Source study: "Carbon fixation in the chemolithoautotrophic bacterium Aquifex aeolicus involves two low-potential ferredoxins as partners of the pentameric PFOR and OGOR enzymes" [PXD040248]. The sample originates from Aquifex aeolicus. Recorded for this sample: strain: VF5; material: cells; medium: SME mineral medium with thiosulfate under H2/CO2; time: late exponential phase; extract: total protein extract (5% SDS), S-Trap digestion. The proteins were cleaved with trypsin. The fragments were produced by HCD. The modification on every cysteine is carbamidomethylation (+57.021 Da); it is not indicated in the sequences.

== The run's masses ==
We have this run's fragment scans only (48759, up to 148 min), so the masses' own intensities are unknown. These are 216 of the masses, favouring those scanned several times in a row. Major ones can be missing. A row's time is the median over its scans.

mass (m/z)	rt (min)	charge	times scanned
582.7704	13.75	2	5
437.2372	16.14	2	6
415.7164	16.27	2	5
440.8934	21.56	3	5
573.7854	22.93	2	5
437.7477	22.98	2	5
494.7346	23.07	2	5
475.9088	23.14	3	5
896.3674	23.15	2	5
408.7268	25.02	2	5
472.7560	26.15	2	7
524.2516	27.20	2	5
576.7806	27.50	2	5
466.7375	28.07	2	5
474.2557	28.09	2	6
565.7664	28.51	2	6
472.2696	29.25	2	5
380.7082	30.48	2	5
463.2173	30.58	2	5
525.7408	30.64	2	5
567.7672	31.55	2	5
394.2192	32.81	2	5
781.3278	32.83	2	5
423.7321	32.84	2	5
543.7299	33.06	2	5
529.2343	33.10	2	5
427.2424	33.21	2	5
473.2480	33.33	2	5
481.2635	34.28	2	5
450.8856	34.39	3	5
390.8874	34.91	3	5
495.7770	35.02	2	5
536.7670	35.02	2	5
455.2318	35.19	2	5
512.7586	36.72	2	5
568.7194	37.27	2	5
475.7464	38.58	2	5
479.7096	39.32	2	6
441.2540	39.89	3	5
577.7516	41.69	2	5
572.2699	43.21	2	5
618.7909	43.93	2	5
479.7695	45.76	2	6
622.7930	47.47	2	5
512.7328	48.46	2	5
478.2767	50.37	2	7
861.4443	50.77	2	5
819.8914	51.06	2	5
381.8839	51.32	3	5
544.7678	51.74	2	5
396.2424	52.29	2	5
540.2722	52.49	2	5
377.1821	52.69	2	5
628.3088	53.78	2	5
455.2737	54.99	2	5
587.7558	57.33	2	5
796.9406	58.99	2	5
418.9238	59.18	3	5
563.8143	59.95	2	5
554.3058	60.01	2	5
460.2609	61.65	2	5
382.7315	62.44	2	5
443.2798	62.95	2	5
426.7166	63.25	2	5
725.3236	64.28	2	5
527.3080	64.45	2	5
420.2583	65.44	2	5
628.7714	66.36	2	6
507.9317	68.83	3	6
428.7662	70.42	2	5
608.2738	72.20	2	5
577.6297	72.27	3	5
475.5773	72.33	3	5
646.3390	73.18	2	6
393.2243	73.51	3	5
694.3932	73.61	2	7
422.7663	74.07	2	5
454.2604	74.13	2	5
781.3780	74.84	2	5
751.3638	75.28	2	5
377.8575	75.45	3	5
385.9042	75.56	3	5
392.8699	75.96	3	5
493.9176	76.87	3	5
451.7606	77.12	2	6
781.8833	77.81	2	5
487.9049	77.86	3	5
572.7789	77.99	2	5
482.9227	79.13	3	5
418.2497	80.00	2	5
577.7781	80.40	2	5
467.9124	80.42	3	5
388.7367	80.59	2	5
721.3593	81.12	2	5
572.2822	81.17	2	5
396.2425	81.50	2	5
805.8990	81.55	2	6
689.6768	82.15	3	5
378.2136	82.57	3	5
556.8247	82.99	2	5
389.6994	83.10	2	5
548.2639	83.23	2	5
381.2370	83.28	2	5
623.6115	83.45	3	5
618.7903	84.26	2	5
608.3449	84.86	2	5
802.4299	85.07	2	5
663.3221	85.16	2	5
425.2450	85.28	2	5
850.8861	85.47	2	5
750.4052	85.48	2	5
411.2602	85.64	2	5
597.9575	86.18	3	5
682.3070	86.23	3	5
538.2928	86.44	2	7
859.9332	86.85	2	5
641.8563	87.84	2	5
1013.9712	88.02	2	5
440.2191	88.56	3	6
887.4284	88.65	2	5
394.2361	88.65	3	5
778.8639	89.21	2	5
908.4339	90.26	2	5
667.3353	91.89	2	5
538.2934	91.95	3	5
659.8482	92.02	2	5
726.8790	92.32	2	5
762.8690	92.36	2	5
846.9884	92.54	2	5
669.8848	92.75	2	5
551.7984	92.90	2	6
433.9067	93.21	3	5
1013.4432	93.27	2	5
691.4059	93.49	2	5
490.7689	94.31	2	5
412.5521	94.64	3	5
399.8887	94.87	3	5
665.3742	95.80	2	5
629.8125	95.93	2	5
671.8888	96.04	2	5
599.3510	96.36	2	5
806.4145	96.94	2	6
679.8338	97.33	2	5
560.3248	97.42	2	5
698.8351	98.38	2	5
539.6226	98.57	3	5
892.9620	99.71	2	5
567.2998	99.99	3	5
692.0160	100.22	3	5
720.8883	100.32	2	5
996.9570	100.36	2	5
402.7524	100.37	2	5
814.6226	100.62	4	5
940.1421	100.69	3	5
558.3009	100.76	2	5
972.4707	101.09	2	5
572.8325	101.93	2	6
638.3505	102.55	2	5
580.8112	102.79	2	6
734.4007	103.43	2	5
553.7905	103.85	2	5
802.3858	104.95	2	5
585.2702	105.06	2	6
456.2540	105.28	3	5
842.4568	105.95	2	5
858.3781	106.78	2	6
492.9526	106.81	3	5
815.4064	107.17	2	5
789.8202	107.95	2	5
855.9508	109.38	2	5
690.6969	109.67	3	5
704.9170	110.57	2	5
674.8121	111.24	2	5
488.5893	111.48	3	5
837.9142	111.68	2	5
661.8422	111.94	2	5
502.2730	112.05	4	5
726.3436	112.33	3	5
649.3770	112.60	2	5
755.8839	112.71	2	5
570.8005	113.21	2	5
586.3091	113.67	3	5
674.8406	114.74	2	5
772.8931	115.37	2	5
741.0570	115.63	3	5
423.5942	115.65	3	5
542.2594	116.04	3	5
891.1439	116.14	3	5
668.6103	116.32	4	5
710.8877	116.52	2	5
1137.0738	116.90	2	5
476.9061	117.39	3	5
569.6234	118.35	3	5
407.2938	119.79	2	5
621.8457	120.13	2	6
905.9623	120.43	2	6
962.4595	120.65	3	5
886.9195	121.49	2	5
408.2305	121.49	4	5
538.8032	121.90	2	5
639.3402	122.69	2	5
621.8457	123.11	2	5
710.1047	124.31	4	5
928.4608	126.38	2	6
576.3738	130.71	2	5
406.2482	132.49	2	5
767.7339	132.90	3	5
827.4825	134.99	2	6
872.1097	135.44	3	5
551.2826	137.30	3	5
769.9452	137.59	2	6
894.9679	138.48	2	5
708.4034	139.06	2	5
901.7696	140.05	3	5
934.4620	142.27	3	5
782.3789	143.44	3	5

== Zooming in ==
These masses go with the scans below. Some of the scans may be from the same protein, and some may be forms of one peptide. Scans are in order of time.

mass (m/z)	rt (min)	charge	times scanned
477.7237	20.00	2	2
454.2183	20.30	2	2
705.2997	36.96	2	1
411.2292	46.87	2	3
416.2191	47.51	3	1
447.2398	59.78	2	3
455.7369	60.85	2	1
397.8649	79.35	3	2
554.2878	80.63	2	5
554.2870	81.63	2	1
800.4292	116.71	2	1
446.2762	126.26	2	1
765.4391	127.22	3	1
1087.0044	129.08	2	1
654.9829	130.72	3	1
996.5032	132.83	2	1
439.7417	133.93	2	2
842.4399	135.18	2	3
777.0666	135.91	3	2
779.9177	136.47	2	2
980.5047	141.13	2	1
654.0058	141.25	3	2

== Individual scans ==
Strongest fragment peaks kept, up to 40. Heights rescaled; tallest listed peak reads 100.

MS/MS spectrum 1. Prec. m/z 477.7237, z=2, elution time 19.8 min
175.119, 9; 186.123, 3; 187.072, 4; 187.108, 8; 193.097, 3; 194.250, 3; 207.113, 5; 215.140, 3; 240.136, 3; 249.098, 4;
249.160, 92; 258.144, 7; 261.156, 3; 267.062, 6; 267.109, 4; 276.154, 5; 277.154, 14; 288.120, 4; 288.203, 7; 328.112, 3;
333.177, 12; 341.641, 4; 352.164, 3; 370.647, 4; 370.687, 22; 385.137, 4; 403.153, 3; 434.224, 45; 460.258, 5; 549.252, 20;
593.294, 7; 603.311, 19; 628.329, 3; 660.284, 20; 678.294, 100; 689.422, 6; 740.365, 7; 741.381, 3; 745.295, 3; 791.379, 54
Labelled peaks: y6 = 678.294, a2 = 249.160, y7 = 791.379, y4 = 434.224, y5 = 549.252, y6-H2O = 660.284, b2 = 277.154, y3 = 333.177, y2-H2O = 258.144, y2 = 276.154, int. TGE = 288.120, int. GE = 187.072
Proposed peptides:
* YLEDTGEK | 0.99
From: CRISPR type III-associated protein domain-containing protein (aq_385, O66706)

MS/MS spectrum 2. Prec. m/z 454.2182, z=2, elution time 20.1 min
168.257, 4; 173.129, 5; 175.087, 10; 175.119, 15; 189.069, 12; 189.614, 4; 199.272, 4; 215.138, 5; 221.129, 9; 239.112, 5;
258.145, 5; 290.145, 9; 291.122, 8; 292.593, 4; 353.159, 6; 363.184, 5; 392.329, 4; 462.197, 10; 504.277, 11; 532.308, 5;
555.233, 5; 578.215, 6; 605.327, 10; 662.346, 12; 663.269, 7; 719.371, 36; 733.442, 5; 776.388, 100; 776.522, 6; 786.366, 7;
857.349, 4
Labelled peaks: y8 = 776.388, y7 = 719.371, y1 = 175.119, y6 = 662.346, b2 = 189.069, y4 = 504.277, y5 = 605.327
Proposed peptides:
* MGGGTSLER | 0.99
From: Geranylgeranyl diphosphate reductase (aq_104, O66509)

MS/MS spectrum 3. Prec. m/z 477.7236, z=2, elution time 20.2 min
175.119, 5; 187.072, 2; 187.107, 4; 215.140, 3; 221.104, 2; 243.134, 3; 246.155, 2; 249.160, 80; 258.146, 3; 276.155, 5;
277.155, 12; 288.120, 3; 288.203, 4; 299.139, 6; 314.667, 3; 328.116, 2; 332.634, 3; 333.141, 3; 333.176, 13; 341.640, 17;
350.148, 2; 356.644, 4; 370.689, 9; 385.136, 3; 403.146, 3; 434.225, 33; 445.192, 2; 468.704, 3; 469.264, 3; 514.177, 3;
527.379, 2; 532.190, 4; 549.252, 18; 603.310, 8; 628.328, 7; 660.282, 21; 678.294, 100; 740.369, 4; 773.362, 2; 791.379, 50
The same precursor as scan 1 and at about the same time. Recurring here: that scan's b2, y2, y3, y4, y5, y6 and y7.
Labelled peaks: y6 = 678.294, a2 = 249.160, y7 = 791.379, y4 = 434.225, y6-H2O = 660.282, y5 = 549.252, y3 = 333.176, b2 = 277.155, y2 = 276.155, y2-H2O = 258.146, int. TGE = 288.120, int. LE-CO = 215.140, int. LE = 243.134, int. EDTG = 403.146, int. GE = 187.072, y7-H2O = 773.362
Proposed peptides:
* YLEDTGEK | 0.99
From: CRISPR type III-associated protein domain-containing protein (aq_385, O66706)

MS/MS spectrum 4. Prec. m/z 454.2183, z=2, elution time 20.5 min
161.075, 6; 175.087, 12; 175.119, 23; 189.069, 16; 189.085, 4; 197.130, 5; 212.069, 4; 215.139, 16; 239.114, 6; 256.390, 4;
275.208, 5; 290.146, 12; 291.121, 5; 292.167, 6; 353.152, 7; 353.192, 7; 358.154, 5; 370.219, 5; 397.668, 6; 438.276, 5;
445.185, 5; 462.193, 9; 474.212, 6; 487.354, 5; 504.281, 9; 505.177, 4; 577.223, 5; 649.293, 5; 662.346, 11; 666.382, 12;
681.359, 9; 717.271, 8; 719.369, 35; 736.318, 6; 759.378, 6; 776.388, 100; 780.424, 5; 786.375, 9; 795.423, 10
The same precursor as scan 2 and at about the same time. Recurring here: that scan's b2, y1, y4, y6, y7 and y8.
Labelled peaks: y8 = 776.388, y7 = 719.369, y1 = 175.119, b2 = 189.069, y6 = 662.346, y4 = 504.281, a2 = 161.075, int. TS = 189.085
Proposed peptides:
* MGGGTSLER | 0.99
From: Geranylgeranyl diphosphate reductase (aq_104, O66509)

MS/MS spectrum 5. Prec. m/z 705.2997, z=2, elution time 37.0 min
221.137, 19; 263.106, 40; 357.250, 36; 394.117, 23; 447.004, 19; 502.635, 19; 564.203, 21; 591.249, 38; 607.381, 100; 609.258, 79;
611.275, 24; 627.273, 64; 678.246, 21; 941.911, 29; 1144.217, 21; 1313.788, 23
Labelled peaks: no ion series assigned
Proposed peptides: none found

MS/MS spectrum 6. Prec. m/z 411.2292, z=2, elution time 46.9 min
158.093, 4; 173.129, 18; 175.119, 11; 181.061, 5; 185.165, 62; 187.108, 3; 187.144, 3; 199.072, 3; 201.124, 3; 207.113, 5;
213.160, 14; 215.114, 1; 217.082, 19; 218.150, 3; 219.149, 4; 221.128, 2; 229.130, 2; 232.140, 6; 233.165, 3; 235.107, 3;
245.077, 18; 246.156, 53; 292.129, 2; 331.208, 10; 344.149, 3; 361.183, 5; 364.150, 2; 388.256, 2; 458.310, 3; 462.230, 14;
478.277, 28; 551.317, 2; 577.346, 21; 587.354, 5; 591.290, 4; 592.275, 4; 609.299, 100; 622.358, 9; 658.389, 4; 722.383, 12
Labelled peaks: y5 = 609.299, a2 = 185.165, y2 = 246.156, int. TD = 217.082, b2 = 213.160, y4 = 462.230, y6 = 722.383, y1 = 175.119, y3 = 361.183, y1-NH3 = 158.093, y5-H2O = 591.290, y5-NH3 = 592.275, int. TD-H2O = 199.072, y2-NH3 = 229.130, int. FTD = 364.150
Proposed peptides:
* VIFTDAR | 0.99
From: CRISPR type III-associated protein domain-containing protein (aq_385, O66706)

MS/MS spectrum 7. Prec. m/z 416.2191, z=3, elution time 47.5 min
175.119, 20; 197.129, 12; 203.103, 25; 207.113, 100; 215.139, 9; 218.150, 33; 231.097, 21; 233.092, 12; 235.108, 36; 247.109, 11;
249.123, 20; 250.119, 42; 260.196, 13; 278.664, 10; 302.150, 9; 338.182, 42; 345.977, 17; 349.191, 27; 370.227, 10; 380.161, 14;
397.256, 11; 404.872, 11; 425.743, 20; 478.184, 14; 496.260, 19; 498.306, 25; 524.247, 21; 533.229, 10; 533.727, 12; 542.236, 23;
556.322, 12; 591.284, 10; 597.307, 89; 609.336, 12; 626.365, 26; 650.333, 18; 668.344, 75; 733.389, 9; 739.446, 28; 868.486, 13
Labelled peaks: a2 = 250.119, y6 = 739.446, y5 = 626.365, y4 = 498.306, y7-H2O²⁺ = 425.743, y2 = 260.196, y7 = 868.486, y5-NH3 = 609.336, y3 = 397.256, y6²⁺ = 370.227
Proposed peptides:
* NYTEIQTHIK | 0.99
From: CRISPR type III-associated protein domain-containing protein (aq_385, O66706)
Likely also present: YATFMAK (2+, m/z 416.21): y2 = 218.150, b2 = 235.108, y3 = 349.191, y4 = 496.260, y5 = 597.307, y6 = 668.344

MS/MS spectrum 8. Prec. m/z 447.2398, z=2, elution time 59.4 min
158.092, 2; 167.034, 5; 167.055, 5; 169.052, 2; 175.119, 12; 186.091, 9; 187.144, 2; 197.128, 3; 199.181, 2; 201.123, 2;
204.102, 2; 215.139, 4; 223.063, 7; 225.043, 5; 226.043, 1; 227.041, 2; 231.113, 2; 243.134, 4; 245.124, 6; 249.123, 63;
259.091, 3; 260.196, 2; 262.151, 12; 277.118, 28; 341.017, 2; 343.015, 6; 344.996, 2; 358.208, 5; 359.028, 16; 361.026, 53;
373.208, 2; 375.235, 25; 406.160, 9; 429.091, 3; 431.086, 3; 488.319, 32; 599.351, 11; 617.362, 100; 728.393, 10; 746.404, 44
Labelled peaks: y5 = 617.362, a2 = 249.123, y6 = 746.404, y4 = 488.319, b2 = 277.118, y3 = 375.235, y2 = 262.151, y1 = 175.119, y5-H2O = 599.351, y6-H2O = 728.393, b3 = 406.160, y2-NH3 = 245.124, y3-NH3 = 358.208, int. EI-CO = 215.139, int. EI = 243.134, int. EE = 259.091, y1-NH3 = 158.092, int. IS = 201.123
Proposed peptides:
* FEEIISR | 0.99
From: CRISPR type III-associated protein domain-containing protein (aq_385, O66706)

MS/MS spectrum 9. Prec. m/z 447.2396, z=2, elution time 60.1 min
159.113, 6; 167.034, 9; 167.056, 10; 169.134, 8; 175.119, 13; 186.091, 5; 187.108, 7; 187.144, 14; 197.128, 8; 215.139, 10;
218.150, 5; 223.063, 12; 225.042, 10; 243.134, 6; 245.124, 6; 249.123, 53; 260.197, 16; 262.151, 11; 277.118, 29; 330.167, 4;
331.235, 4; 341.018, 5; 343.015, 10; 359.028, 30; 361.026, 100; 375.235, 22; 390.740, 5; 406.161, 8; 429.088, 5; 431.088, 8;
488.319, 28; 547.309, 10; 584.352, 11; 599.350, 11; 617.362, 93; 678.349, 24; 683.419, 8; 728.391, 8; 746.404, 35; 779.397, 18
Same precursor as scan 8. Recurring here: scan 8's b2, b3, y1, y2, y3, y4, y5 and y6.
Labelled peaks: y5 = 617.362, a2 = 249.123, y6 = 746.404, b2 = 277.118, y4 = 488.319, y3 = 375.235, y1 = 175.119, y2 = 262.151, y5-H2O = 599.350, int. EI-CO = 215.139, b3 = 406.161, y6-H2O = 728.391, y2-NH3 = 245.124, int. EI = 243.134
Proposed peptides:
* FEEIISR | 0.99
From: CRISPR type III-associated protein domain-containing protein (aq_385, O66706)

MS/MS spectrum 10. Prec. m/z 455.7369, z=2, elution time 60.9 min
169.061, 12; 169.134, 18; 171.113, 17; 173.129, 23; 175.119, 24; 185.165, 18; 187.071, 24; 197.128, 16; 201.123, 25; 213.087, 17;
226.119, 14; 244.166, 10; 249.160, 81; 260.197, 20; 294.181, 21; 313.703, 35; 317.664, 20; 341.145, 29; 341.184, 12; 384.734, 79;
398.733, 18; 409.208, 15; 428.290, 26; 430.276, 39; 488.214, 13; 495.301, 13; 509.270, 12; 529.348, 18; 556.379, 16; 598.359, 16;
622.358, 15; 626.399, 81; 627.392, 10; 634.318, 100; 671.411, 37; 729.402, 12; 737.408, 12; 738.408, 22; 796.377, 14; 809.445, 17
Labelled peaks: y5 = 634.318, a2 = 249.160, int. PQD = 341.145, y2 = 294.181, y5²⁺ = 317.664, y3 = 409.208, int. PQDF = 488.214, y6-H2O = 729.402
Proposed peptides:
* YLPQDFK | 0.85
From: Geranylgeranyl diphosphate reductase (aq_104, O66509)

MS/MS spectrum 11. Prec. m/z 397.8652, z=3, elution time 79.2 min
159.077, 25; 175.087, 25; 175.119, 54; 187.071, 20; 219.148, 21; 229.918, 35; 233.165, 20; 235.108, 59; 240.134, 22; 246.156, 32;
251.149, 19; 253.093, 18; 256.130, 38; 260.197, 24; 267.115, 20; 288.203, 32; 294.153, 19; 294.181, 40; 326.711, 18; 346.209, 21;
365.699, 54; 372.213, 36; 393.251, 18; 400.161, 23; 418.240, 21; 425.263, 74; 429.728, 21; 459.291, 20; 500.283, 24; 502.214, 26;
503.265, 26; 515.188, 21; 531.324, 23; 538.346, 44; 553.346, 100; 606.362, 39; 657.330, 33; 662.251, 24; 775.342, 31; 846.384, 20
Labelled peaks: y5 = 606.362, y6²⁺ = 372.213, y8²⁺ = 503.265, a2 = 159.077, y3 = 346.209, y7²⁺ = 429.728, b7 = 846.384, b2 = 187.071, y4 = 459.291
Proposed peptides:
* ADFDHFLAQK | 0.99
From: Geranylgeranyl diphosphate reductase (aq_104, O66509)

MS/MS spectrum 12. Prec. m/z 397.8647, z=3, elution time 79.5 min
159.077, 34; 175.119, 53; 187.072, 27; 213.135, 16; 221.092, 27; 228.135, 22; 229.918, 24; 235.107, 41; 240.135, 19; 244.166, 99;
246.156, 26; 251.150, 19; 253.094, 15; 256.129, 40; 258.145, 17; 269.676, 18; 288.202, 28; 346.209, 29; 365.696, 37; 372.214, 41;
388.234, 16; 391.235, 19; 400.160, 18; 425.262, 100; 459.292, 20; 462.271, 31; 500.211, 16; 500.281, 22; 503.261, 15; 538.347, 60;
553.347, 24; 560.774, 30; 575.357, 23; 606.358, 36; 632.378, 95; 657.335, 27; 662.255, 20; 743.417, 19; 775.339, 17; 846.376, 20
Same precursor as scan 11 and at about the same time. Shared peaks include that scan's b2, b7, y3, y4, y5, y6²⁺ and y8²⁺.
Labelled peaks: y6²⁺ = 372.214, y5 = 606.358, a2 = 159.077, y9²⁺ = 560.774, y3 = 346.209, b2 = 187.072, y4 = 459.292, b7 = 846.376, y6 = 743.417, int. FDH = 400.160, y2-NH3 = 258.145, y8²⁺ = 503.261
Proposed peptides:
* ADFDHFLAQK | 0.99
From: Geranylgeranyl diphosphate reductase (aq_104, O66509)
Likely also present: YGLAFPK (2+, m/z 398.22): b2 = 221.092, y2 = 244.166, y3 = 391.235, y4 = 462.271, y5 = 575.357, y6 = 632.378

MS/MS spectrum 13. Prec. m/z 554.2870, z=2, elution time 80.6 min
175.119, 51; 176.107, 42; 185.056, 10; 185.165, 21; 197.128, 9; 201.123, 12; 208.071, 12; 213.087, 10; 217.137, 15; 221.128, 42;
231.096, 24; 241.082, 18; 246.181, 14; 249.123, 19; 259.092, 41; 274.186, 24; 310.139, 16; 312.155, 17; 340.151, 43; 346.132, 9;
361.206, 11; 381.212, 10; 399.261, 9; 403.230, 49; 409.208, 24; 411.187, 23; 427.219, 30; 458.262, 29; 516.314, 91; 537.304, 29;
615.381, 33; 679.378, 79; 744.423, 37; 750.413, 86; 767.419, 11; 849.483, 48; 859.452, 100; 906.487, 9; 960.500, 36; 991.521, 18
Labelled peaks: y4 = 516.314, y6 = 750.413, y5 = 679.378, y1 = 175.119, y3 = 403.230, y7 = 849.483, b3-H2O = 340.151, b2 = 259.092, a2 = 231.096, b4-H2O = 411.187, b2-H2O = 241.082
Proposed peptides:
* EEVAYIIDR | 0.99
From: Geranylgeranyl diphosphate reductase (aq_104, O66509)
Likely also present: FTDEVIEVR (2+, m/z 554.29): b2 = 249.123, y2 = 274.186, y5 = 615.381, y6 = 744.423, y7 = 859.452, y8 = 960.500

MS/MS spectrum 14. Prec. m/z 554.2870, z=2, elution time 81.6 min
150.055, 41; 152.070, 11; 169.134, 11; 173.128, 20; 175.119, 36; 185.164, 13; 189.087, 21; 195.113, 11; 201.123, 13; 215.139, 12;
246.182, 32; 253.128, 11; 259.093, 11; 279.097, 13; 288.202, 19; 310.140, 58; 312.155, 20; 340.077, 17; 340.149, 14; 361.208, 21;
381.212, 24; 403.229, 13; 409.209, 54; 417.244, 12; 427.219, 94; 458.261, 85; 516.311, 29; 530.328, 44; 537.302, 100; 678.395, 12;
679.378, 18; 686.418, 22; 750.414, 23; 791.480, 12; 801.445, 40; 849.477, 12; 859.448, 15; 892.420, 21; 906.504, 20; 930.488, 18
Same precursor as scan 13. Shared peaks include that scan's b2, y1, y3, y4, y5, y6 and y7.
Labelled peaks: y1 = 175.119, y4 = 516.311, y6 = 750.414, y5 = 679.378, b3-H2O = 340.149, y3 = 403.229, y7 = 849.477, b2 = 259.093
Proposed peptides:
* EEVAYIIDR | 0.90
From: Geranylgeranyl diphosphate reductase (aq_104, O66509)

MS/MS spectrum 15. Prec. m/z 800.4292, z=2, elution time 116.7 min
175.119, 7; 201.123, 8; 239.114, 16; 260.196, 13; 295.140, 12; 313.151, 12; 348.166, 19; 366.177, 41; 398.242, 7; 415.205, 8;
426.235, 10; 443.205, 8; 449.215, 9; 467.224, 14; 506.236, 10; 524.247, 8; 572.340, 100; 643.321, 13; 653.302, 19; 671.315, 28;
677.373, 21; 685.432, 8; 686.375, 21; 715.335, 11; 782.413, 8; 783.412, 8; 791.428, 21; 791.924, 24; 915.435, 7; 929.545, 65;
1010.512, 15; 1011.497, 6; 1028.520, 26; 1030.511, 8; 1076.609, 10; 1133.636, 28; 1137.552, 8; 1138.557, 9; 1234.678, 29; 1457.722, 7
Labelled peaks: y6 = 572.340, y9 = 929.545, b3 = 366.177, y12 = 1234.678, b6 = 671.315, y11 = 1133.636, b9 = 1028.520, parent-NH3²⁺ = 791.924, y13-H2O²⁺ = 677.373, y13²⁺ = 686.375, parent-H2O²⁺ = 791.428, b3-H2O = 348.166, b6-H2O = 653.302, int. HT = 239.114, b9-H2O = 1010.512, b4 = 467.224, y2 = 260.196, a6 = 643.321, int. PGSA = 313.151, y10 = 1076.609, b5-H2O = 506.236, int. PGSAI = 426.235, b4-H2O = 449.215, int. HTGF = 443.205, b5 = 524.247, a2 = 201.123, b8 = 915.435
Proposed peptides:
* EVHTGFPFIPGSAIK | 0.99
From: CRISPR type III-associated protein domain-containing protein (aq_385, O66706)

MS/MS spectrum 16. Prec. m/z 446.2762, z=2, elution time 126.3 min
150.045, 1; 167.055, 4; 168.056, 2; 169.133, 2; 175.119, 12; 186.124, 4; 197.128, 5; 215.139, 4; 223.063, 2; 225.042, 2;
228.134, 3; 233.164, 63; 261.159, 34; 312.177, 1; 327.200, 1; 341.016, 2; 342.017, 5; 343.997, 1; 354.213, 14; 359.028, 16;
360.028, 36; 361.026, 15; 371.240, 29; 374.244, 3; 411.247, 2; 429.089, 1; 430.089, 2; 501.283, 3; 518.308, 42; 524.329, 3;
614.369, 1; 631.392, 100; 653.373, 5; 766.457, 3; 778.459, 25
Labelled peaks: y5 = 631.392, a2 = 233.164, y4 = 518.308, b2 = 261.159, y3 = 371.240, y6 = 778.459, y3-NH3 = 354.213, y1 = 175.119, int. PV = 197.128, b3 = 374.244, y4-NH3 = 501.283, int. PV-CO = 169.133, y5-NH3 = 614.369
Proposed peptides:
* LFLFPVR | 0.99
From: CRISPR type III-associated protein domain-containing protein (aq_385, O66706)

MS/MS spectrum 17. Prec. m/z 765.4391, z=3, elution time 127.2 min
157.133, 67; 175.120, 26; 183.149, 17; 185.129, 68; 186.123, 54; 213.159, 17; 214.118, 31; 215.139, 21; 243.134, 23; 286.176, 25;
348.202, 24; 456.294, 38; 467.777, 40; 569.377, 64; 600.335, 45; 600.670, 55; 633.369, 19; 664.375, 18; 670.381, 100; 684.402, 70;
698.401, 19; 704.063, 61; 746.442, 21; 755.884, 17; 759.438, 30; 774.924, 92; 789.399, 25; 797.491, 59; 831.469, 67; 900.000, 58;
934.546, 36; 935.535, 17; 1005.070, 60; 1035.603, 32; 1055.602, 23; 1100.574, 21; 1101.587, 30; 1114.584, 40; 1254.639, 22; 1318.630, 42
Labelled peaks: y19³⁺ = 670.381, y15²⁺ = 774.924, y6 = 684.402, b2 = 185.129, a2 = 157.133, y16²⁺ = 831.469, y5 = 569.377, y20³⁺ = 704.063, y19²⁺ = 1005.070, y7 = 797.491, y17²⁺ = 900.000, y8²⁺ = 467.777, y4 = 456.294, y8 = 934.546, y9 = 1035.603, parent-H2O³⁺ = 759.438, y1 = 175.120, b3 = 286.176, int. PLH = 348.202, y20²⁺ = 1055.602, int. IT = 215.139, b6 = 633.369
Proposed peptides:
* AITPLHIGTGQGLTHIDLPIAR | 0.99
From: CRISPR type III-associated protein domain-containing protein (aq_385, O66706)

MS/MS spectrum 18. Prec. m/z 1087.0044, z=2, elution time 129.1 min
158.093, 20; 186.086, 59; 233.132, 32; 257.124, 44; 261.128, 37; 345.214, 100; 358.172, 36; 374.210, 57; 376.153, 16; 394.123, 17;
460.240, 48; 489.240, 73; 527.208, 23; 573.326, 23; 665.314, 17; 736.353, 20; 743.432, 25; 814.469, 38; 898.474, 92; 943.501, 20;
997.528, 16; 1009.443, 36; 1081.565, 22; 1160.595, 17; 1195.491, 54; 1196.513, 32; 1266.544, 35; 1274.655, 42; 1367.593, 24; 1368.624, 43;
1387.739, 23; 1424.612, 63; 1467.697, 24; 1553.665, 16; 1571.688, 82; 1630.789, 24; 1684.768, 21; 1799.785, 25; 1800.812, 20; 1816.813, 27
Labelled peaks: y17 = 1571.688, b4 = 489.240, y16 = 1424.612, b3 = 374.210, y13 = 1195.491, b2 = 261.128, y11 = 1009.443, y14 = 1266.544, a2 = 233.132, y19 = 1799.785, y15 = 1367.593, y18 = 1684.768, y8 = 736.353, y17-H2O = 1553.665
Proposed peptides:
* M[Oxidation]LIDIFGTAGEGSEESSASAGK | 0.90
From: CRISPR type III-associated protein domain-containing protein (aq_385, O66706)

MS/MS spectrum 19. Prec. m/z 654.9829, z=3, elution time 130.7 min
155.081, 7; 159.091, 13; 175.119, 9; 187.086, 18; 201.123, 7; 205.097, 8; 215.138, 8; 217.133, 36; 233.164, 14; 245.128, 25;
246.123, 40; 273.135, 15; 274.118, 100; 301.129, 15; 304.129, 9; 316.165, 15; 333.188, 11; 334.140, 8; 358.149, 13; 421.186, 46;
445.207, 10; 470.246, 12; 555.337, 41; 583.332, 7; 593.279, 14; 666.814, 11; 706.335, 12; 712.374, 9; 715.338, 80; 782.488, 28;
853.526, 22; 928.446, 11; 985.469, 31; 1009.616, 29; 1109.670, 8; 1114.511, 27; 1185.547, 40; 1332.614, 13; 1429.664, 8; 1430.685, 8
Labelled peaks: b2 = 274.118, y13²⁺ = 715.338, b3 = 421.186, a2 = 246.123, y11 = 1185.547, int. PF-CO = 217.133, y9 = 985.469, y10 = 1114.511, int. PF = 245.128, int. PFA = 316.165, y11²⁺ = 593.279, y12 = 1332.614, Imm-W = 159.091, y4 = 470.246, y13-H2O²⁺ = 706.335, y8 = 928.446, y3 = 333.188, y12²⁺ = 666.814, int. PFAE = 445.207, y6 = 712.374, y1 = 175.119, y13 = 1429.664, y5 = 583.332
Proposed peptides:
* SWFIPFAEGSEELHTGR | 0.99
From: Geranylgeranyl diphosphate reductase (aq_104, O66509)
Likely also present: NWGVAPLINIGR (2+, m/z 655.37): b2 = 301.129, b3 = 358.149, y7 = 782.488, y8 = 853.526, y10 = 1009.616

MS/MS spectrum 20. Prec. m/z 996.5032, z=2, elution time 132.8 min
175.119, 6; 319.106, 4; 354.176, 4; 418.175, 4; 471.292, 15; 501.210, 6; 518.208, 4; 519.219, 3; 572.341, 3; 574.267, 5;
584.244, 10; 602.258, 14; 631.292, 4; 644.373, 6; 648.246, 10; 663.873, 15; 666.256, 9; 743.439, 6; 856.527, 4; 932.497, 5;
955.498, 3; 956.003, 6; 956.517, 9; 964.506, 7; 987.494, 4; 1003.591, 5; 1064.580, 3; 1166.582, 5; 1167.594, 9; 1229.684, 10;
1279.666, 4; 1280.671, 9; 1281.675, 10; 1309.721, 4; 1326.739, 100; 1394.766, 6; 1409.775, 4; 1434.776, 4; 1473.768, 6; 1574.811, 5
Labelled peaks: y11 = 1326.739, y11²⁺ = 663.873, b7-CH4SO = 602.258, b7-H2O = 648.246, y10 = 1229.684, b7 = 666.256, y12 = 1473.768, b6-H2O = 501.210, y5 = 644.373, y6 = 743.439, y1 = 175.119, y13 = 1574.811, y8 = 1003.591, b5 = 418.175, b5-CH4SO = 354.176, y7 = 856.527, int. GGGM[Oxidation] = 319.106, y11-NH3 = 1309.721, y12-CH4SO = 1409.775, parent-H2O²⁺ = 987.494, b6 = 519.219
Proposed peptides:
* VGGGM[Oxidation]TM[Oxidation]PPEFIVQEVLR | 0.99
From: Ferredoxin oxidoreductase alpha subunit (forA1, O67254)

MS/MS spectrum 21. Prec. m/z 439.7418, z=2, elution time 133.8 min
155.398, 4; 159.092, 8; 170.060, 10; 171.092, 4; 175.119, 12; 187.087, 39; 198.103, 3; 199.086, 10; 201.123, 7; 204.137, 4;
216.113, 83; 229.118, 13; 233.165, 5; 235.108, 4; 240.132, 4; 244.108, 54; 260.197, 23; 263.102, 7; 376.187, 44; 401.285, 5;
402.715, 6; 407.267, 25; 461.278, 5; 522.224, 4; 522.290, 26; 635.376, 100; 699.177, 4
Labelled peaks: y5 = 635.376, a2 = 216.113, b2 = 244.108, int. LDF = 376.187, y4 = 522.290, y3 = 407.267, y2 = 260.197, int. LD = 229.118, Imm-W = 159.092, int. DF = 263.102, int. LD-CO = 201.123, y6-NH3²⁺ = 402.715, int. DF-CO = 235.108
Proposed peptides:
* GWLDFIK | 0.99
From: Geranylgeranyl diphosphate reductase (aq_104, O66509)

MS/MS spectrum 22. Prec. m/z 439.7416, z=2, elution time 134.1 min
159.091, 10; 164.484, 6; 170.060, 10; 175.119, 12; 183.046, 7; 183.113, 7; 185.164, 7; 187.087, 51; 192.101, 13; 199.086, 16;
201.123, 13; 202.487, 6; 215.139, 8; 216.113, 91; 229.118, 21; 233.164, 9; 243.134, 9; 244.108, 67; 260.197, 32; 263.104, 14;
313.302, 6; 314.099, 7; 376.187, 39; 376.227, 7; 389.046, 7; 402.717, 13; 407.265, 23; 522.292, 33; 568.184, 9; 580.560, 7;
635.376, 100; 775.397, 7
The same precursor as scan 21 and at about the same time. The peaks in common include that scan's b2, y2, y3, y4 and y5.
Labelled peaks: y5 = 635.376, a2 = 216.113, b2 = 244.108, int. LDF = 376.187, y4 = 522.292, y2 = 260.197, y3 = 407.265, int. LD = 229.118, int. DF = 263.104, y6-NH3²⁺ = 402.717, int. LD-CO = 201.123, Imm-W = 159.091
Proposed peptides:
* GWLDFIK | 0.99
From: Geranylgeranyl diphosphate reductase (aq_104, O66509)

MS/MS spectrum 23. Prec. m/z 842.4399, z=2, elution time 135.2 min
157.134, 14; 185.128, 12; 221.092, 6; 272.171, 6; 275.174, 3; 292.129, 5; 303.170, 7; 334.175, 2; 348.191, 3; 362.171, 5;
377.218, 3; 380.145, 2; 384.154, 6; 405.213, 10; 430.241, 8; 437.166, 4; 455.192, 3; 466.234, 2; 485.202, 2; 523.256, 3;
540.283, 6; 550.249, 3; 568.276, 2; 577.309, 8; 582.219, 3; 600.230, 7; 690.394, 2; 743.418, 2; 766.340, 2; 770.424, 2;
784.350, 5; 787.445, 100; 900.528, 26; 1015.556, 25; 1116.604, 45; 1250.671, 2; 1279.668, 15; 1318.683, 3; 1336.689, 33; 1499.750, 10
Labelled peaks: y7 = 787.445, y10 = 1116.604, y12 = 1336.689, y8 = 900.528, y9 = 1015.556, y11 = 1279.668, a2 = 157.134, b2 = 185.128, b4 = 405.213, y13 = 1499.750, y5 = 577.309, y4 = 430.241, y2 = 272.171, a5 = 540.283, int. YGY = 384.154, int. YG = 221.092, b7 = 784.350, int. GYTD = 437.166, b3 = 348.191, y12-H2O = 1318.683, a4 = 377.218, int. YTD = 380.145, b5 = 568.276, y7-NH3 = 770.424, int. LYG = 334.175, b7-H2O = 766.340, y6 = 690.394, int. YGYT = 485.202
Proposed peptides:
* ALYGYTDIPIFGTPR | 0.99
From: Ferredoxin oxidoreductase alpha subunit (forA1, O67254)

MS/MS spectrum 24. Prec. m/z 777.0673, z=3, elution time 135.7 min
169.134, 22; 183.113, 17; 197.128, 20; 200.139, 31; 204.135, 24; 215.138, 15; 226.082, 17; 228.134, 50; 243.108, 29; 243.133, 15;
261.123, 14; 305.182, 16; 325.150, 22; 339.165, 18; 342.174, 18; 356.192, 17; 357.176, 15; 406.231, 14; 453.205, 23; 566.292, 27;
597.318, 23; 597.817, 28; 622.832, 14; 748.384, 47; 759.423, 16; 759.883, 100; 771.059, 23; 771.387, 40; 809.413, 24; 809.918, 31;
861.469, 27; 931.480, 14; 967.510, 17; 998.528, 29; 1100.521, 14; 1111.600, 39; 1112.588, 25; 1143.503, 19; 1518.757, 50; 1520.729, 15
Labelled peaks: y14²⁺ = 759.883, int. NL = 228.134, y14 = 1518.757, y8 = 748.384, parent-NH3³⁺ = 771.387, int. NL-CO = 200.139, y15²⁺+i = 809.918, y10 = 998.528, b2 = 243.108, y9 = 861.469, b5-NH3 = 566.292, y15²⁺ = 809.413, y2 = 204.135, b4-NH3 = 453.205, parent-H2O³⁺ = 771.059, int. VP-CO = 169.134, int. VP = 197.128, b3-NH3 = 339.165, b2-NH3 = 226.082, b3 = 356.192, y3 = 305.182, int. LE = 243.133, int. NLE = 357.176, int. IT = 215.138, y4 = 406.231
Proposed peptides:
* QNLNLEVPEFFHLGGDITTGK | 0.99
From: CRISPR type III-associated protein domain-containing protein (aq_385, O66706)

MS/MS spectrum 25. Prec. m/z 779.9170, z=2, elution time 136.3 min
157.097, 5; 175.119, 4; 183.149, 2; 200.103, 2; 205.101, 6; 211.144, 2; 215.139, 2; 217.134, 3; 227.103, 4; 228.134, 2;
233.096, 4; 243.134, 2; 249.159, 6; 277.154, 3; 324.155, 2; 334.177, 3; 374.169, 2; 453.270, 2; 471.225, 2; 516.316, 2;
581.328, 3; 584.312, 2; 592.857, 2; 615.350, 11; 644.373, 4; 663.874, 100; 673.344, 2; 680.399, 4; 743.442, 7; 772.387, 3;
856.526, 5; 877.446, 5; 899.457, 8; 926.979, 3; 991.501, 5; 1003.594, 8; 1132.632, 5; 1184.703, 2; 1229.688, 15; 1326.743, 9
Against scan 20, the neutral mass is about 433.17 Da lighter. The peaks in common include that scan's y1, y5, y6, y7, y8, y10, y11 and y11²⁺.
Labelled peaks: y11²⁺ = 663.874, y10 = 1229.688, y10²⁺ = 615.350, y11 = 1326.743, y8 = 1003.594, y6 = 743.442, a2 = 205.101, y7 = 856.526, y9 = 1132.632, b2 = 233.096, y1 = 175.119, y5 = 644.373, int. PE = 227.103, int. PEF = 374.169, int. PPE = 324.155, int. PPEF = 471.225, int. VQ = 228.134, int. PPEFI = 584.312, y4 = 516.316
Proposed peptides:
* TMPPEFIVQEVLR | 0.99
From: Ferredoxin oxidoreductase alpha subunit (forA1, O67254)

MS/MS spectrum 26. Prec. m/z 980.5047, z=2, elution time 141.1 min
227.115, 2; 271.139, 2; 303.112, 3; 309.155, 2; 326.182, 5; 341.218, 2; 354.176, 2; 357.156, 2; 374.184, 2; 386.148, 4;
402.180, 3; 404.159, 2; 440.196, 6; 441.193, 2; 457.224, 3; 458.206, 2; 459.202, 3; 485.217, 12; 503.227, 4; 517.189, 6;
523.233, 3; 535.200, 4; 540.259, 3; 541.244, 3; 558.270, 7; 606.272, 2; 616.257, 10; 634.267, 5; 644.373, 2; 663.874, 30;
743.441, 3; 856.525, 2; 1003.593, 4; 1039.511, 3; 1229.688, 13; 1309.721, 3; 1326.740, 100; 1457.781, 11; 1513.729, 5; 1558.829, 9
Relative to scan 20, the neutral mass is about 32.00 Da lighter. Recurring here: scan 20's y5, y6, y7, y8, y10, y11 and y11²⁺. Shifted by that mass: scan 20's b7 to 634.267.
Labelled peaks: y11 = 1326.740, y11²⁺ = 663.874, y10 = 1229.688, b6-H2O = 485.217, y12 = 1457.781, b7-H2O = 616.257, y13 = 1558.829, b7 = 634.267, y8 = 1003.593, b6 = 503.227, y6 = 743.441, y11-NH3 = 1309.721, int. GGGM = 303.112, b5 = 402.180, y7 = 856.525, int. IVQ = 341.218, a7 = 606.272, y5 = 644.373, a5 = 374.184, b4 = 271.139
Proposed peptides:
* VGGGMTMPPEFIVQEVLR | 0.99
From: Ferredoxin oxidoreductase alpha subunit (forA1, O67254)

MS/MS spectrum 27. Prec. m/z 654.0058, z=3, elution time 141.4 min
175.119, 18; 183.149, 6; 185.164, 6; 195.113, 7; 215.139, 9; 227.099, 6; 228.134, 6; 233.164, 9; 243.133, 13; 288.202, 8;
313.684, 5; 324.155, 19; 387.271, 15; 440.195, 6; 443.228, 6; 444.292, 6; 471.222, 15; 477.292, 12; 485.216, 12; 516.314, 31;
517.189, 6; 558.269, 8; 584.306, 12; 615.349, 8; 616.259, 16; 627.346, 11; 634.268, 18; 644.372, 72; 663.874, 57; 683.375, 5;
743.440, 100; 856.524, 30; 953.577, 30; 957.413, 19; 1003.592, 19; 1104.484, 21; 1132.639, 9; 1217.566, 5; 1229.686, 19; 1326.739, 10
The same neutral mass as scan 26, in a different charge state and at about the same time. Shared peaks include scan 26's b7, y5, y6, y7, y8, y10, y11 and y11²⁺.
Labelled peaks: y6 = 743.440, y5 = 644.372, y11²⁺ = 663.874, y4 = 516.314, y7 = 856.524, b11 = 1104.484, int. PPE = 324.155, y10 = 1229.686, b10 = 957.413, y8 = 1003.592, b7 = 634.268, y1 = 175.119, b7-H2O = 616.259, int. PPEF = 471.222, y3 = 387.271, b6-H2O = 485.216, int. PPEFI = 584.306, y5-NH3 = 627.346, y11 = 1326.739, y9 = 1132.639, y10²⁺ = 615.349, y2 = 288.202, int. PP = 195.113, int. VQ = 228.134, int. PPEFIV = 683.375, y5-H2O²⁺ = 313.684, b12 = 1217.566
Proposed peptides:
* VGGGMTMPPEFIVQEVLR | 0.99
From: Ferredoxin oxidoreductase alpha subunit (forA1, O67254)

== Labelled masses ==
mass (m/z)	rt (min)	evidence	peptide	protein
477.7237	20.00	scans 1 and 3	YLEDTGEK	CRISPR type III-associated protein domain-containing protein (O66706)
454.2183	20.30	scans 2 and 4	MGGGTSLER	Geranylgeranyl diphosphate reductase (O66509)
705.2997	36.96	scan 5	no label	-
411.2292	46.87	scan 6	VIFTDAR	CRISPR type III-associated protein domain-containing protein (O66706)
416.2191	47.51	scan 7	NYTEIQTHIK	CRISPR type III-associated protein domain-containing protein (O66706)
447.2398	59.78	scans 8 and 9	FEEIISR	CRISPR type III-associated protein domain-containing protein (O66706)
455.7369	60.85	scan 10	YLPQDFK	Geranylgeranyl diphosphate reductase (O66509)
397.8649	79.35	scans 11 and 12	ADFDHFLAQK	Geranylgeranyl diphosphate reductase (O66509)
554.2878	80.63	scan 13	EEVAYIIDR	Geranylgeranyl diphosphate reductase (O66509)
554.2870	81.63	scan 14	EEVAYIIDR	Geranylgeranyl diphosphate reductase (O66509)
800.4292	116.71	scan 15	EVHTGFPFIPGSAIK	CRISPR type III-associated protein domain-containing protein (O66706)
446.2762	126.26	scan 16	LFLFPVR	CRISPR type III-associated protein domain-containing protein (O66706)
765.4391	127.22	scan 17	AITPLHIGTGQGLTHIDLPIAR	CRISPR type III-associated protein domain-containing protein (O66706)
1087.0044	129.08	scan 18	M[Oxidation]LIDIFGTAGEGSEESSASAGK	CRISPR type III-associated protein domain-containing protein (O66706)
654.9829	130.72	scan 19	SWFIPFAEGSEELHTGR	Geranylgeranyl diphosphate reductase (O66509)
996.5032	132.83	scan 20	VGGGM[Oxidation]TM[Oxidation]PPEFIVQEVLR	forA1
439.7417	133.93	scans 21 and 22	GWLDFIK	Geranylgeranyl diphosphate reductase (O66509)
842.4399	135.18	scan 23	ALYGYTDIPIFGTPR	forA1
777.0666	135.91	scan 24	QNLNLEVPEFFHLGGDITTGK	CRISPR type III-associated protein domain-containing protein (O66706)
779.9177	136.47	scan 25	TMPPEFIVQEVLR	forA1
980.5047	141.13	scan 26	VGGGMTMPPEFIVQEVLR	forA1
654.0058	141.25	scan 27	VGGGMTMPPEFIVQEVLR	forA1

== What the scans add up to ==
- Scans 1, 3, 6, 7, 8, 9, 15, 16, 17, 18 and 24: 9 peptides of CRISPR type III-associated protein domain-containing protein (aq_385, O66706). These scans cover residues 10-46, 91-126, 144-151, 191-197, 222-231 and 265-285 of its 295 residues.
- Scans 2, 4, 10, 11, 12, 13, 14, 19, 21 and 22: 6 peptides of Geranylgeranyl diphosphate reductase (aq_104, O66509). These scans cover residues 54-60, 85-103, 236-252, 329-337 and 355-361 of its 370 residues.
- Scans 20, 23, 25, 26 and 27: 3 peptides of Ferredoxin oxidoreductase alpha subunit (forA1, O67254). These scans cover residues 362-394 of its 404 residues.